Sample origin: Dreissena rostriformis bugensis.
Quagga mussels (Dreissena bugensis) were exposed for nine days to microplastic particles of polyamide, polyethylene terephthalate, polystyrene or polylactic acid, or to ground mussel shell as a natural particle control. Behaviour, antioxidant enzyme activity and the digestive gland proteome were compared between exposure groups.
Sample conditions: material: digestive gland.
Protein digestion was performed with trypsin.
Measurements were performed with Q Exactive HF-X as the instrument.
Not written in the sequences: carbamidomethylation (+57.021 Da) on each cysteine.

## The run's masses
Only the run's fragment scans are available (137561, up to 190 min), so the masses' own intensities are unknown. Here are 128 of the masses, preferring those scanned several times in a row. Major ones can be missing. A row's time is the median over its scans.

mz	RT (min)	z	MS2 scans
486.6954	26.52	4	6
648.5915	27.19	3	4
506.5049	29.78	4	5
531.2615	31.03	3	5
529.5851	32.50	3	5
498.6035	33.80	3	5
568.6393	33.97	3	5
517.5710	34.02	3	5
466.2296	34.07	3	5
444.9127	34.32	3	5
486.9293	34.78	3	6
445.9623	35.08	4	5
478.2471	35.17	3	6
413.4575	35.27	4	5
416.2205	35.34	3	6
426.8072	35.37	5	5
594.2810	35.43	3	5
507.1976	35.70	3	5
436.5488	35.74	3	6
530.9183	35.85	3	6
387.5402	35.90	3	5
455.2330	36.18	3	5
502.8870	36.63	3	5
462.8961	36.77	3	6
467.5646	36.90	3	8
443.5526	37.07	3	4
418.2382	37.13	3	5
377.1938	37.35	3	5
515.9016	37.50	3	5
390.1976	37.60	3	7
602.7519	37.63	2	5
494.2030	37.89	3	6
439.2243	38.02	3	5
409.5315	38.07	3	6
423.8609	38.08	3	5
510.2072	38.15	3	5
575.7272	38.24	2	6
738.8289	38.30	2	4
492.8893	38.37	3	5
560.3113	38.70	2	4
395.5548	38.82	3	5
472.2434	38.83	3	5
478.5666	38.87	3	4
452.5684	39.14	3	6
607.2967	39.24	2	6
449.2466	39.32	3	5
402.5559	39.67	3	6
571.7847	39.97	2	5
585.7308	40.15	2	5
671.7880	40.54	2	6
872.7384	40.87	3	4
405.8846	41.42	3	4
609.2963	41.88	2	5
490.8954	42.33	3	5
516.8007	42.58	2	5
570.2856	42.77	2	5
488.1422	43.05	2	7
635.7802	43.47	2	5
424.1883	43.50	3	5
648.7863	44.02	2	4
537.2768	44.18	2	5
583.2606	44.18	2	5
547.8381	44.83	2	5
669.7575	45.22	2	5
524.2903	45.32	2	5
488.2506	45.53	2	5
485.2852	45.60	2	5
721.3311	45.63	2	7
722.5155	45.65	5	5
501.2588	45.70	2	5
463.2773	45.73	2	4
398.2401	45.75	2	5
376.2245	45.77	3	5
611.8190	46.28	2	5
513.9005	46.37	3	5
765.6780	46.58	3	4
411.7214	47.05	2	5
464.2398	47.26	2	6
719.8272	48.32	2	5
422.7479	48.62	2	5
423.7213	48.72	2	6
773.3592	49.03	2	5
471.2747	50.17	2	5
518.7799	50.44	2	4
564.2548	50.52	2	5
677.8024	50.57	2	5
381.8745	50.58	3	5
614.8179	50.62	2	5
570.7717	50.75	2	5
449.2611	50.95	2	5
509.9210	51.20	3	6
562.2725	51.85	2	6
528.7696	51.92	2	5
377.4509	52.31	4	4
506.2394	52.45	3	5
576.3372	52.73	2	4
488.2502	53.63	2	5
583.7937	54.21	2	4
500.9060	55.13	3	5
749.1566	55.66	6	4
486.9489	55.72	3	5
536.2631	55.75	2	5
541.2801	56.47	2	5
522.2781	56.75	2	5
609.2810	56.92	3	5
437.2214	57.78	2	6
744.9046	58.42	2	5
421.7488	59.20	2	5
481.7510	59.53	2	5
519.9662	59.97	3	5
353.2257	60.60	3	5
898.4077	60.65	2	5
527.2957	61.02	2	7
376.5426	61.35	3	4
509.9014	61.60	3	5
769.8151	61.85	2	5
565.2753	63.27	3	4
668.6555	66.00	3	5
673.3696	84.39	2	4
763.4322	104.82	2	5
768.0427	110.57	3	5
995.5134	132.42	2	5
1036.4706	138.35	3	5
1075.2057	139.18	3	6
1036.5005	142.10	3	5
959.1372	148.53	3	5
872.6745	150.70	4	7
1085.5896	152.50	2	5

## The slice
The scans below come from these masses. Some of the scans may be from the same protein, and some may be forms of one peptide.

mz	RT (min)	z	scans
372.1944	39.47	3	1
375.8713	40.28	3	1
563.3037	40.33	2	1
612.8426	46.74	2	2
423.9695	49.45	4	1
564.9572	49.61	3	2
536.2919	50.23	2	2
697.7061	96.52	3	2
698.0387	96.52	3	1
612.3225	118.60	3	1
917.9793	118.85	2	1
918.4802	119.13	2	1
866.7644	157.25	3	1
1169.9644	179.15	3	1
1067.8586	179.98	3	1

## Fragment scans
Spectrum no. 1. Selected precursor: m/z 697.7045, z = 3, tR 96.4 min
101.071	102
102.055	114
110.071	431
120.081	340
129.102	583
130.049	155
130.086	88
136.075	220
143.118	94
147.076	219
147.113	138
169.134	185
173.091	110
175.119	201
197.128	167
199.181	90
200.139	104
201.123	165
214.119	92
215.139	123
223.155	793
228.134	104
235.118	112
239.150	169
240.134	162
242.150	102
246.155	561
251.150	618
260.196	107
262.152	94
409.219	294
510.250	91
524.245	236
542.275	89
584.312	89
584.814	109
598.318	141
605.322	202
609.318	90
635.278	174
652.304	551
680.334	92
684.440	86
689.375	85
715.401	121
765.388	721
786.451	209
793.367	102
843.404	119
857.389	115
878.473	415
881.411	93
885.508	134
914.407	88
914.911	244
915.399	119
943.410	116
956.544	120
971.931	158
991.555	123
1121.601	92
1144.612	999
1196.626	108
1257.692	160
Candidates:
1. QKNLTKEEELLLQDFSR: 99%
Protein: Translocon-associated protein subunit gamma (DPMN_162109, A0A9D4EUG4, Dreissena polymorpha)
Ion assignments: 765.388 y6, 652.304 y5, 878.473 y7, 120.081 b2-H2O++, 409.219 y3, 524.245 y4, 175.119 y1, 635.278 y5-NH3, 239.150 b2-H2O, 240.134 b2-NH3, 598.318 b10-H2O++, 991.555 y8, 102.055 immonium E, 101.071 a1, 262.152 y2
Likely interfering peptide: HIGMAVAGLLADAR, 2+, precursor 697.88. Ions: 246.155 y2, 251.150 b2, 510.250 b5, 609.318 b6, 786.451 y8, 885.508 y9, 1144.612 y12, 1257.692 y13

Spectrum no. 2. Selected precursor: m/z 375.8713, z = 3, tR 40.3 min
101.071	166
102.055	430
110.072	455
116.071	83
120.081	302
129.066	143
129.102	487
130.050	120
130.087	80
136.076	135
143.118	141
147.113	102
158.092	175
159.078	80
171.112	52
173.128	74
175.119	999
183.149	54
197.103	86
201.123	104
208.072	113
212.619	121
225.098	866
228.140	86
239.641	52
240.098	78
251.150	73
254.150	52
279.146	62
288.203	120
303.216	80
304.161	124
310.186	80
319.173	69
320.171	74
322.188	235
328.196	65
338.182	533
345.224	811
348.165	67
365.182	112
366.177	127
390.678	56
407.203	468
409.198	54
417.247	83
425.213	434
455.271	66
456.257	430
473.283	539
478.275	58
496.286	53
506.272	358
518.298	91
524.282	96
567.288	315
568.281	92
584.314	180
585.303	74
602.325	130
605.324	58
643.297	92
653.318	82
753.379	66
Candidates:
1. SHISVEQGIR: 99%
Protein: Galectin (DPMN_130760, A0A9D4H5P5, Dreissena polymorpha)
Ion assignments: 175.119 y1, 225.098 b2, 345.224 y3, 473.283 y4, 338.182 b3, 407.203 b4-H2O, 110.072 immonium H, 425.213 b4, 102.055 immonium E, 456.257 y4-NH3, 506.272 b5-H2O, 584.314 y5-H2O, 158.092 y1-NH3, 101.071 immonium Q, 143.118 GI-CO internal, 602.325 y5, 288.203 y2, 201.123 IS internal, 524.282 b5, 197.103 a2, 310.186 a3, 173.128 IS-CO internal, 320.171 b3-H2O, 585.303 y5-NH3, 251.150 HI internal, 455.271 y4-H2O, 328.196 y3-NH3, 496.286 a5, 171.112 GI internal

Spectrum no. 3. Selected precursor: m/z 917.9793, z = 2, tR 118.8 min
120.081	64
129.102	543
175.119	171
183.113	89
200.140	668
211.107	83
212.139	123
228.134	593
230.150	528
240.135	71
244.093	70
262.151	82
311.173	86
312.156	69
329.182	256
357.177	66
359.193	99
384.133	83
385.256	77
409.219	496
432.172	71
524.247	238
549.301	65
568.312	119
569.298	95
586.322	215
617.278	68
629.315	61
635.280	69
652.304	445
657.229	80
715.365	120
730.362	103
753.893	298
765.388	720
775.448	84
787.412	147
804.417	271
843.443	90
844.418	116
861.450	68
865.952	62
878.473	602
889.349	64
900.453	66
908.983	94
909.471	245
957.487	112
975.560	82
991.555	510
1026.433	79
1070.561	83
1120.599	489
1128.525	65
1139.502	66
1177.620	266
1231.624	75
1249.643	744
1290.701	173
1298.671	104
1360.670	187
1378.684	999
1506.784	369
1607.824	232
Against scan 1, the neutral mass is about 256.15 Da lighter. The peaks in common include that scan's y1, y2, y3, y4, y5, y6, y7 and y8.
Candidates:
1. NLTKEEELLLQDFSR: 99%
Protein: Translocon-associated protein subunit gamma (DPMN_162109, A0A9D4EUG4, Dreissena polymorpha)
Ion assignments: 1378.684 y11, 1249.643 y10, 765.388 y6, 200.140 a2, 878.473 y7, 228.134 b2, 230.150 TK internal, 991.555 y8, 409.219 y3, 1120.599 y9, 652.304 y5, 1506.784 y12, 753.893 y12++, 804.417 y13++, 329.182 b3, 909.471 prec-NH3++, 524.247 y4, 1607.824 y13, 586.322 b5, 1360.670 y11-H2O, 175.119 y1, 787.412 b13++, 212.139 TK-H2O internal, 715.365 b6, 568.312 b5-H2O, 957.487 b8, 359.193 TKE internal, 569.298 b5-NH3, 908.983 prec-H2O++, 311.173 b3-H2O, 211.107 b2-NH3, 262.151 y2, 1231.624 y10-H2O, 244.093 QD internal, 312.156 b3-NH3, 635.280 y5-NH3, 861.450 y7-NH3, 357.177 LQD internal, 120.081 immonium F

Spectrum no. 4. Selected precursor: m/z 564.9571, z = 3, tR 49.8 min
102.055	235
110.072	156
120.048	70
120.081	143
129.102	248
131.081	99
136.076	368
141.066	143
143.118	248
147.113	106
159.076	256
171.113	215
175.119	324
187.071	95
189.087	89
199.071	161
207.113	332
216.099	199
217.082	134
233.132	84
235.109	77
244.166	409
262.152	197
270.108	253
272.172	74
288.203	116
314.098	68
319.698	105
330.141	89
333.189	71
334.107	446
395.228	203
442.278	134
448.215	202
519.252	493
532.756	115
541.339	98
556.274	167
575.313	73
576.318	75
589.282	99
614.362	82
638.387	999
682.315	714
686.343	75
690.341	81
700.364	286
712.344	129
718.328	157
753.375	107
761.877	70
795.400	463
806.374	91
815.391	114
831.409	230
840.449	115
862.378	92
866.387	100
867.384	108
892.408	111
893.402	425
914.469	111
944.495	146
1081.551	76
Candidates:
1. VAVNNNHLLEYNHR: 99%
Protein: Galectin (DPMN_130760, A0A9D4H5P5, Dreissena polymorpha)
Ion assignments: 136.076 immonium Y, 175.119 y1, 143.118 a2, 102.055 immonium E, 831.409 y6, 171.113 b2, 718.328 y5, 110.072 immonium H, 944.495 y7, 712.344 y11++, 589.282 y4, 1081.551 y8, 761.877 y12++
Likely interfering peptide: DAM[Oxidation]LYAGESR, 2+, precursor 564.75. Ions: 187.071 b2, 262.152 y2, 334.107 b3, 448.215 y4, 519.252 y5, 682.315 y6, 795.400 y7

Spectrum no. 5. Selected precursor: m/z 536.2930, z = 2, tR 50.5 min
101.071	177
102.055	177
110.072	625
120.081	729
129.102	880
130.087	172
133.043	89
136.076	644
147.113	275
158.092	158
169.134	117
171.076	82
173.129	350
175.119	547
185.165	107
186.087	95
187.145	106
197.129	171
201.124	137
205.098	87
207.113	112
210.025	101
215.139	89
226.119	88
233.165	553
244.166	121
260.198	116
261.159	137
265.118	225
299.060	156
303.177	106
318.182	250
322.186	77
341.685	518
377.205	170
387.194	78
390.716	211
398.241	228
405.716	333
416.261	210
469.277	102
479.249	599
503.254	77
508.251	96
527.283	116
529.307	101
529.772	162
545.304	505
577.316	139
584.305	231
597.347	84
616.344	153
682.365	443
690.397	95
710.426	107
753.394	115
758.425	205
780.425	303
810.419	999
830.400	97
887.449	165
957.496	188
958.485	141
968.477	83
Candidates:
1. LVQEGEQLR: 40%
2. DQAIVEQIR: 10%
3. none of these: 50%
Another sequence also explains some of the peaks.
Protein: Kinetochore protein Spc24 (DPMN_026265, A0A9D4LT37, Dreissena polymorpha), if the peptide is right
Ion assignments, taking the likeliest candidate: 175.119 y1, 545.304 y4, 416.261 y3, 101.071 immonium Q, 102.055 immonium E, 158.092 y1-NH3, 527.283 b5, 185.165 a2

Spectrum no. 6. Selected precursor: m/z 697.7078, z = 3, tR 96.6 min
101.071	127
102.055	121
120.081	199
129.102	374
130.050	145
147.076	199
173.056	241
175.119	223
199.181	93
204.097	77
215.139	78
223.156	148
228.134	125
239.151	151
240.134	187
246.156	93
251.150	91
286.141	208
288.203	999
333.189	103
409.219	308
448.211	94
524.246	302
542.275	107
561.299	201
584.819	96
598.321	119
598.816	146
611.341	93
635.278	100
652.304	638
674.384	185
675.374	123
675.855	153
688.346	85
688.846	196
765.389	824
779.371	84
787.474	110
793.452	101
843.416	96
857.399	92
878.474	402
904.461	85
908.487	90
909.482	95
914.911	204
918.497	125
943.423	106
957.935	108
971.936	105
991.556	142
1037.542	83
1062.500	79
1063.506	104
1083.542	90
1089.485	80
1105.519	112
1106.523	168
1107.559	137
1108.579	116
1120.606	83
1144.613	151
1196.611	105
The same precursor as scan 1 and at about the same time. The peaks in common include that scan's y1, y3, y4, y5, y6, y7 and y8.
Candidates:
1. QKNLTKEEELLLQDFSR: 99%
Protein: Translocon-associated protein subunit gamma (DPMN_162109, A0A9D4EUG4, Dreissena polymorpha)
Ion assignments: 765.389 y6, 652.304 y5, 878.474 y7, 409.219 y3, 524.246 y4, 175.119 y1, 120.081 immonium F, 240.134 b2-NH3, 239.151 b2-H2O, 598.816 b10-NH3++, 991.556 y8, 101.071 a1, 102.055 immonium E, 598.321 b10-H2O++, 542.275 b9-NH3++, 1196.611 b10-NH3, 635.278 y5-NH3, 1120.606 y9

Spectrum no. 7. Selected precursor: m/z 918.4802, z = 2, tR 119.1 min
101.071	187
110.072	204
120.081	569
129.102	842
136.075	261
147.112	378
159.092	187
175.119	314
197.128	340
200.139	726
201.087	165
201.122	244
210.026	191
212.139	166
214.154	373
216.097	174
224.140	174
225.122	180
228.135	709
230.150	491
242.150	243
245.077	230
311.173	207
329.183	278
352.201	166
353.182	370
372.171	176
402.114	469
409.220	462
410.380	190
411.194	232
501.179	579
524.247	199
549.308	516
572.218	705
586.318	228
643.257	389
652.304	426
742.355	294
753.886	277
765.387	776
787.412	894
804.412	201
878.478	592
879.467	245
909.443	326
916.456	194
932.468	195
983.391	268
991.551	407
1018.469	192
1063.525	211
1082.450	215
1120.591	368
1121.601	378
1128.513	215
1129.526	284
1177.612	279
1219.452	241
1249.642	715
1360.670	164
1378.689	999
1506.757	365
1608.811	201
Candidates:
1. NLTKEEELLLQDFSR via the M+1 peak: 99%
Protein: Translocon-associated protein subunit gamma (DPMN_162109, A0A9D4EUG4, Dreissena polymorpha)
Ion assignments: 1378.689 y11, 787.412 b13++, 765.387 y6, 200.139 a2, 1249.642 y10, 228.135 b2, 878.478 y7, 120.081 immonium F, 230.150 TK internal, 409.220 y3, 652.304 y5, 991.551 y8, 1121.601 y9 iso1, 214.154 LQ-CO internal, 1120.591 y9, 1506.757 y12, 175.119 y1, 329.183 b3, 753.886 y12++, 242.150 LQ internal, 586.318 b5, 311.173 b3-H2O, 804.412 y13++, 524.247 y4, 101.071 immonium Q, 212.139 TK-H2O internal, 1360.670 y11-H2O

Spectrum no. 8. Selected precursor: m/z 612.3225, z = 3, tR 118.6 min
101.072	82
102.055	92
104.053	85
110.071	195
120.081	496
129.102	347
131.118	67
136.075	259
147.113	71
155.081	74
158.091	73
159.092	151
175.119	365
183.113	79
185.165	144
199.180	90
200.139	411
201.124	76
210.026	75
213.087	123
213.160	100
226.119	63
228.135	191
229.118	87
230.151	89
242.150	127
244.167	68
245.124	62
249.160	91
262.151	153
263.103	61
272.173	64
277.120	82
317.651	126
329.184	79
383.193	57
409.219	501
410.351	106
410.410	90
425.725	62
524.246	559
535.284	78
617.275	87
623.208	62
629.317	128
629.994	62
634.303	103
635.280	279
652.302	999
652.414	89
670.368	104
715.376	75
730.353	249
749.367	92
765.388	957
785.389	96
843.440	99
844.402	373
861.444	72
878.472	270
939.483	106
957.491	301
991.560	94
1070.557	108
Same neutral mass as scan 3, at another charge and at about the same time. Recurring here: that scan's y1, y2, y3, y4, y5, y6, y7 and y8.
Candidates:
1. NLTKEEELLLQDFSR: 99%
Protein: Translocon-associated protein subunit gamma (DPMN_162109, A0A9D4EUG4, Dreissena polymorpha)
Ion assignments: 652.302 y5, 765.388 y6, 524.246 y4, 409.219 y3, 120.081 immonium F, 200.139 a2, 844.402 b7, 175.119 y1, 957.491 b8, 635.280 y5-NH3, 878.472 y7, 228.135 b2, 262.151 y2, 242.150 LQ internal, 317.651 y5-H2O++, 1070.557 b9, 939.483 b8-H2O, 634.303 y5-H2O, 991.560 y8, 102.055 immonium E, 230.151 TK internal, 101.072 immonium Q, 329.184 b3, 158.091 y1-NH3, 861.444 y7-NH3, 245.124 y2-NH3, 263.103 DF internal, 383.193 y6++

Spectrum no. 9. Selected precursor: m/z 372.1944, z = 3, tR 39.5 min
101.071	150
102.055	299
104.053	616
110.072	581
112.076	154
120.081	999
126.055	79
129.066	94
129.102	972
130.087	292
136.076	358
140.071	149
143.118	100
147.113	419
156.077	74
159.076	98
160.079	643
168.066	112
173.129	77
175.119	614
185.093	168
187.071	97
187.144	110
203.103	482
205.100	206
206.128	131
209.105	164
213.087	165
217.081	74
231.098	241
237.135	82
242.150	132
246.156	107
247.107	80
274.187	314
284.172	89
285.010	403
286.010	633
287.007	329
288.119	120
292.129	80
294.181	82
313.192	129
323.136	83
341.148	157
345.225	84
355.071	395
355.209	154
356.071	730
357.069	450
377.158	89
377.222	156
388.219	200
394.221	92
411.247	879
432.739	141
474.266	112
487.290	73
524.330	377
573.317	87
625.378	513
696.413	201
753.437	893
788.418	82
Candidates:
1. MTEGATIHVR: 99%
Protein: a variant or close relative of Galectin (DPMN_130760, A0A9D4H5P5, Dreissena polymorpha)
Ion assignments: 753.437 y7, 411.247 y3, 104.053 immonium M, 175.119 y1, 110.072 immonium H, 625.378 y5, 524.330 y4, 274.187 y2, 102.055 immonium E, 205.100 a2, 696.413 y6, 377.222 y7++, 432.739 y8-H2O++, 206.128 y3++, 313.192 y5++, 288.119 TEG internal, 394.221 y3-NH3

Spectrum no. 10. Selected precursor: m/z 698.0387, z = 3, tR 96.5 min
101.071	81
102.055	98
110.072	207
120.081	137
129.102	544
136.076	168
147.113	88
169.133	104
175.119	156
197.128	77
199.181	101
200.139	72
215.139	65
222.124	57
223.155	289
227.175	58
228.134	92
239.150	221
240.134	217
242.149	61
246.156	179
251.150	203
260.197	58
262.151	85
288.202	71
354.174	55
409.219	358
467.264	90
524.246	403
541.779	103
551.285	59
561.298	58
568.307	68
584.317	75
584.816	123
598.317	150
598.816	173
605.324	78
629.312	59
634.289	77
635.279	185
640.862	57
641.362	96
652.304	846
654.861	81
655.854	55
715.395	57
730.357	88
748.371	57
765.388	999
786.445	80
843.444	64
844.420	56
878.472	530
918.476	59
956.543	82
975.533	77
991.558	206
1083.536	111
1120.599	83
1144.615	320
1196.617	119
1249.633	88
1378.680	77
Candidates:
1. QKN[Deamidated]LTKEEELLLQDFSR: 50%
2. QKNLTKEEELLLQDFSR via the M+1 peak: 35%
3. none of these: 15%
The extra dalton could be deamidation or an isotope peak.
Protein: Translocon-associated protein subunit gamma (DPMN_162109, A0A9D4EUG4, Dreissena polymorpha), if the peptide is right
Ion assignments, taking the likeliest candidate: 765.388 y6, 652.304 y5, 878.472 y7, 524.246 y4, 409.219 y3, 239.150 b2-H2O, 240.134 b2-NH3, 991.558 y8, 635.279 y5-NH3, 598.816 b10-H2O++, 175.119 y1, 120.081 b2-H2O++, 1196.617 b10-H2O, 1083.536 b9-H2O, 199.181 LL-CO internal, 102.055 immonium E, 467.264 b4-H2O, 1249.633 y10, 262.151 y2, 1120.599 y9, 101.071 a1, 634.289 y5-H2O, 197.128 LT-H2O internal, 1378.680 y11, 568.307 b5-H2O, 215.139 LT internal, 242.149 LQ internal, 918.476 y15++, 227.175 LL internal, 748.371 y6-NH3, 354.174 b3-H2O, 655.854 b11-NH3++

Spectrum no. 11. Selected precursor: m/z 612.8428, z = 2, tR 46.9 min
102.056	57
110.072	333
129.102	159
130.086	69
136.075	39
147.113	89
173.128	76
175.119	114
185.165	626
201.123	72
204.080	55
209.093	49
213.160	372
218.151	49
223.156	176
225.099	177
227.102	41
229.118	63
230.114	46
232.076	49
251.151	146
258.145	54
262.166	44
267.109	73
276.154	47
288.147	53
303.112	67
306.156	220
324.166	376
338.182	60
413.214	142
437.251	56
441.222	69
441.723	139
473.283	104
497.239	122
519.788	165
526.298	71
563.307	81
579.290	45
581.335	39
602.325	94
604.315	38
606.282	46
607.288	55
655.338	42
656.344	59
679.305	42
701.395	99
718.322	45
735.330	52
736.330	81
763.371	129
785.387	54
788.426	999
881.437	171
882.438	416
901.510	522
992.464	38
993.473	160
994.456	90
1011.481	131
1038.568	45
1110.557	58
Against scan 2, the neutral mass is about 99.08 Da heavier. The peaks in common include that scan's y1, y4 and y5. Moved by the same mass: scan 2's b3 to 437.251 (b4 here).
Candidates:
1. VSHISVEQGIR: 90%
Protein: Galectin (DPMN_130760, A0A9D4H5P5, Dreissena polymorpha)
Ion assignments: 788.426 y7, 901.510 y8, 324.166 b3, 110.072 immonium H, 306.156 b3-H2O, 519.788 y9++, 175.119 y1, 473.283 y4, 701.395 y6, 602.325 y5, 563.307 y10++, 338.182 SHI internal, 102.056 immonium E, 437.251 b4, 1038.568 y9
Likely interfering peptide: IVEPEELHEK, 2+, precursor 611.82. Ions: 147.113 y1, 213.160 b2, 276.154 y2, 413.214 y3, 526.298 y4, 655.338 y5, 881.437 y7

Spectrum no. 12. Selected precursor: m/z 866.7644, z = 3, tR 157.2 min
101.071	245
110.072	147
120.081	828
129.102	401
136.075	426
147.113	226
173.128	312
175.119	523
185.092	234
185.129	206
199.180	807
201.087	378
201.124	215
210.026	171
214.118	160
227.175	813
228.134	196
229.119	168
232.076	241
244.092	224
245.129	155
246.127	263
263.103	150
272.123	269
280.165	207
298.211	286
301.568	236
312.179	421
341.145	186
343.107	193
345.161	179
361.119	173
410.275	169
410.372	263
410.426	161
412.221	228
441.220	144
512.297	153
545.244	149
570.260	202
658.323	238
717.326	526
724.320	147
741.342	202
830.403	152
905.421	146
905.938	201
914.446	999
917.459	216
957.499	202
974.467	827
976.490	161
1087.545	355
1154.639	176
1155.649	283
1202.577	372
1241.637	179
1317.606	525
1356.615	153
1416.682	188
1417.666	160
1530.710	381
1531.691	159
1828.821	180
Candidates:
1. LLAEACIPSINVDDLGSIFEEHR: 99%
Protein: Hydrocephalus-inducing protein (DPMN_180038, A0A9D4EHC2, Dreissena polymorpha)
Ion assignments: 914.446 y16++, 120.081 immonium F, 974.467 y8, 227.175 b2, 199.180 a2, 717.326 y5, 1317.606 y11, 175.119 y1, 312.179 y2, 1530.710 y13, 201.087 AE internal, 1202.577 y10, 1087.545 y9, 173.128 SI-CO internal, 298.211 b3, 272.123 AEA internal, 232.076 AC internal, 658.323 b6, 185.092 PS internal, 412.221 PSIN internal, 917.459 y7, 201.124 SI internal, 185.129 LA internal, 570.260 y4, 905.938 y16-NH3++, 228.134 IN internal, 343.107 EAC-H2O internal, 1416.682 y12, 345.161 ACI internal, 361.119 EAC internal, 229.119 DL internal, 214.118 NV internal, 830.403 y6, 110.072 immonium H, 441.220 y3

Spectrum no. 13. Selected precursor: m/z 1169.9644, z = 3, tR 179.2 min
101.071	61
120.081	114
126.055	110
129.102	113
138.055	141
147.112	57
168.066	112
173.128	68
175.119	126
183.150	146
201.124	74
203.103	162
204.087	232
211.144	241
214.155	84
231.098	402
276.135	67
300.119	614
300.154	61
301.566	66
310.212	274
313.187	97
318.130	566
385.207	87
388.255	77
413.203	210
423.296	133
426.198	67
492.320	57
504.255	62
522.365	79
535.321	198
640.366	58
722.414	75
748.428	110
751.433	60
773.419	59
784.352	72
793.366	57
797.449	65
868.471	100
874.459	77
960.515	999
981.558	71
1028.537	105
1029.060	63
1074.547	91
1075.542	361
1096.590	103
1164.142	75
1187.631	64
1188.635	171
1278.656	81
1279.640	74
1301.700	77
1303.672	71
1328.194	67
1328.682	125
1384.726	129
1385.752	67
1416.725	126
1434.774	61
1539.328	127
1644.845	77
Candidates:
1. TESLPLVLVNDGTLPSKVDIDLIDPDNVFQLK: 99%
Protein: Hydrocephalus-inducing protein (DPMN_180038, A0A9D4EHC2, Dreissena polymorpha)
Ion assignments: 960.515 y8, 300.119 b3-H2O, 318.130 b3, 231.098 b2, 1075.542 y9, 310.212 PLV internal, 211.144 LP internal, 413.203 b4-H2O, 535.321 y4, 1188.635 y10, 203.103 a2, 183.150 LP-CO internal, 423.296 LPLV internal, 1384.726 y25++, 1539.328 y28++, 1416.725 y12, 120.081 immonium F, 129.102 y1-H2O, 748.428 y6, 1028.537 y18++, 313.187 PSK internal, 1278.656 y23++, 522.365 PLVLV internal, 388.255 y3, 1301.700 y11, 1644.845 y14, 722.414 b7-H2O, 1164.142 y21++, 201.124 SL internal, 173.128 SL-CO internal, 426.198 PDNV internal, 1328.194 y24++, 276.135 FQ internal, 1434.774 b14-H2O, 101.071 immonium Q, 640.366 PSKVDI internal, 147.112 y1

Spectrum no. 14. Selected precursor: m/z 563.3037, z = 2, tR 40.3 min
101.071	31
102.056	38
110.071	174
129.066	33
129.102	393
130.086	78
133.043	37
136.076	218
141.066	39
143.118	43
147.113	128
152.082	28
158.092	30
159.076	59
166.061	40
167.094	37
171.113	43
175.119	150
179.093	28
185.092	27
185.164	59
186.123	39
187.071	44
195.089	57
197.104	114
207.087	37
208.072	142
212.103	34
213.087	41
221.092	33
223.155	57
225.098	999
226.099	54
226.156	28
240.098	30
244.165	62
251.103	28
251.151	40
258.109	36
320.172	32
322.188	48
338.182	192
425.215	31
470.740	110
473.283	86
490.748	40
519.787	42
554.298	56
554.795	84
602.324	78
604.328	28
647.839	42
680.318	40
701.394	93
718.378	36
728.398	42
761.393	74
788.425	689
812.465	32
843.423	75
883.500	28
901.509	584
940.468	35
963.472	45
Same neutral mass as scan 2, in a different charge state and at about the same time. The peaks in common include that scan's b2, b3, b4, y1, y4 and y5.
Candidates:
1. SHISVEQGIR: 99%
Protein: Galectin (DPMN_130760, A0A9D4H5P5, Dreissena polymorpha)
Ion assignments: 225.098 b2, 788.425 y7, 901.509 y8, 338.182 b3, 110.071 immonium H, 175.119 y1, 197.104 a2, 701.394 y6, 473.283 y4, 554.795 prec-NH3++, 602.324 y5, 223.155 HI-CO internal, 554.298 prec-H2O++, 143.118 GI-CO internal, 171.113 GI internal, 519.787 y9++, 251.151 HI internal, 102.056 immonium E, 207.087 b2-H2O, 258.109 EQ internal, 320.172 b3-H2O, 425.215 b4, 101.071 immonium Q, 240.098 EQ-H2O internal, 158.092 y1-NH3, 883.500 y8-H2O

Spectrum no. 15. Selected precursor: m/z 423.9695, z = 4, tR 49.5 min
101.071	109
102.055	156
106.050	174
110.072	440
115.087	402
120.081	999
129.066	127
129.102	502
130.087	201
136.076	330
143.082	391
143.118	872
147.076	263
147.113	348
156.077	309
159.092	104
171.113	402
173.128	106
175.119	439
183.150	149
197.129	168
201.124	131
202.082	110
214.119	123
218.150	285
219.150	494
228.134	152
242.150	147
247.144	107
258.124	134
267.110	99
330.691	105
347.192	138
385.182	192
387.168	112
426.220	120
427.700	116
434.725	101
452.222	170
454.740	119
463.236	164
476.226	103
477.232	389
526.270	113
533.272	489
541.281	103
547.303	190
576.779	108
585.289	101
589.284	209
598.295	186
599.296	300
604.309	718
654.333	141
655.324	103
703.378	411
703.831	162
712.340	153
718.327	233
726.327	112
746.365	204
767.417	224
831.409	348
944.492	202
The same neutral mass as scan 4, at another charge and at about the same time. The peaks in common include scan 4's b2, y1, y4, y5, y6, y7 and y11++.
Candidates:
1. VAVNNNHLLEYNHR: 99%
Protein: Galectin (DPMN_130760, A0A9D4H5P5, Dreissena polymorpha)
Ion assignments: 143.118 a2, 110.072 immonium H, 175.119 y1, 171.113 b2, 831.409 y6, 136.076 immonium Y, 718.327 y5, 589.284 y4, 944.492 y7, 703.831 y11-NH3++, 102.055 immonium E, 712.340 y11++, 426.220 y3, 541.281 y8++, 655.324 y10++

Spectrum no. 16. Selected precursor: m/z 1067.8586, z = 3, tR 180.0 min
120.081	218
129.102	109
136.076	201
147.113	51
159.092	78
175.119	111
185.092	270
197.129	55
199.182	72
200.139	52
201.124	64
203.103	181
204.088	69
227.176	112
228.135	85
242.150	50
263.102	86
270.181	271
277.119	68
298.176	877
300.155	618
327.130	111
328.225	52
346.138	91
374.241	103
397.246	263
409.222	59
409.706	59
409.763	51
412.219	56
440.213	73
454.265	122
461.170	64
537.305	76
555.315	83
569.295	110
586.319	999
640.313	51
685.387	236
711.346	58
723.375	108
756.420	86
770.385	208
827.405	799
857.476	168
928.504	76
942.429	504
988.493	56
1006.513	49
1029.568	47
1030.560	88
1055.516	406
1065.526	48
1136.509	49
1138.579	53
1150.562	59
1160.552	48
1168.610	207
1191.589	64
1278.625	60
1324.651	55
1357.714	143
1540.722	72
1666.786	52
Candidates: no reliable match

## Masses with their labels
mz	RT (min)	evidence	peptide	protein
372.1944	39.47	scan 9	MTEGATIHVR	a variant or close relative of Galectin (A0A9D4H5P5)
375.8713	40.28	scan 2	SHISVEQGIR	Galectin (A0A9D4H5P5)
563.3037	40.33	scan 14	SHISVEQGIR	Galectin (A0A9D4H5P5)
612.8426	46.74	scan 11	VSHISVEQGIR	Galectin (A0A9D4H5P5)
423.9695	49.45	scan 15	VAVNNNHLLEYNHR	Galectin (A0A9D4H5P5)
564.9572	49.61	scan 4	VAVNNNHLLEYNHR	Galectin (A0A9D4H5P5)
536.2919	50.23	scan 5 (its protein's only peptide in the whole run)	LVQEGEQLR (only a guess)	Kinetochore protein Spc24 (A0A9D4LT37), if the peptide is right (rests on one peptide)
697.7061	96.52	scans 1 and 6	QKNLTKEEELLLQDFSR	Translocon-associated protein subunit gamma (A0A9D4EUG4)
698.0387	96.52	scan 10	QKN[Deamidated]LTKEEELLLQDFSR (only a guess)	Translocon-associated protein subunit gamma (A0A9D4EUG4), if the peptide is right
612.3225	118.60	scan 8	NLTKEEELLLQDFSR	Translocon-associated protein subunit gamma (A0A9D4EUG4)
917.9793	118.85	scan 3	NLTKEEELLLQDFSR	Translocon-associated protein subunit gamma (A0A9D4EUG4)
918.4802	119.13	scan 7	NLTKEEELLLQDFSR via the M+1 peak	Translocon-associated protein subunit gamma (A0A9D4EUG4)
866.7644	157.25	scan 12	LLAEACIPSINVDDLGSIFEEHR	Hydrocephalus-inducing protein (A0A9D4EHC2)
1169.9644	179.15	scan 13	TESLPLVLVNDGTLPSKVDIDLIDPDNVFQLK	Hydrocephalus-inducing protein (A0A9D4EHC2)
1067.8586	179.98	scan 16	no label	-

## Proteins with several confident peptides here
- Scans 1, 3, 6, 7 and 8: 2 peptides of Translocon-associated protein subunit gamma (DPMN_162109, A0A9D4EUG4, Dreissena polymorpha). These scans cover residues 8-24 of its 185 residues. Scan 10 may belong here too.
- Scans 2, 4, 9, 11, 14 and 15: 4 peptides of Galectin (DPMN_130760, A0A9D4H5P5, Dreissena polymorpha) or of its close relatives.
- Scans 12 and 13: 2 peptides of Hydrocephalus-inducing protein (DPMN_180038, A0A9D4EHC2, Dreissena polymorpha). These scans cover residues 319-341 and 503-534 of its 2119 residues.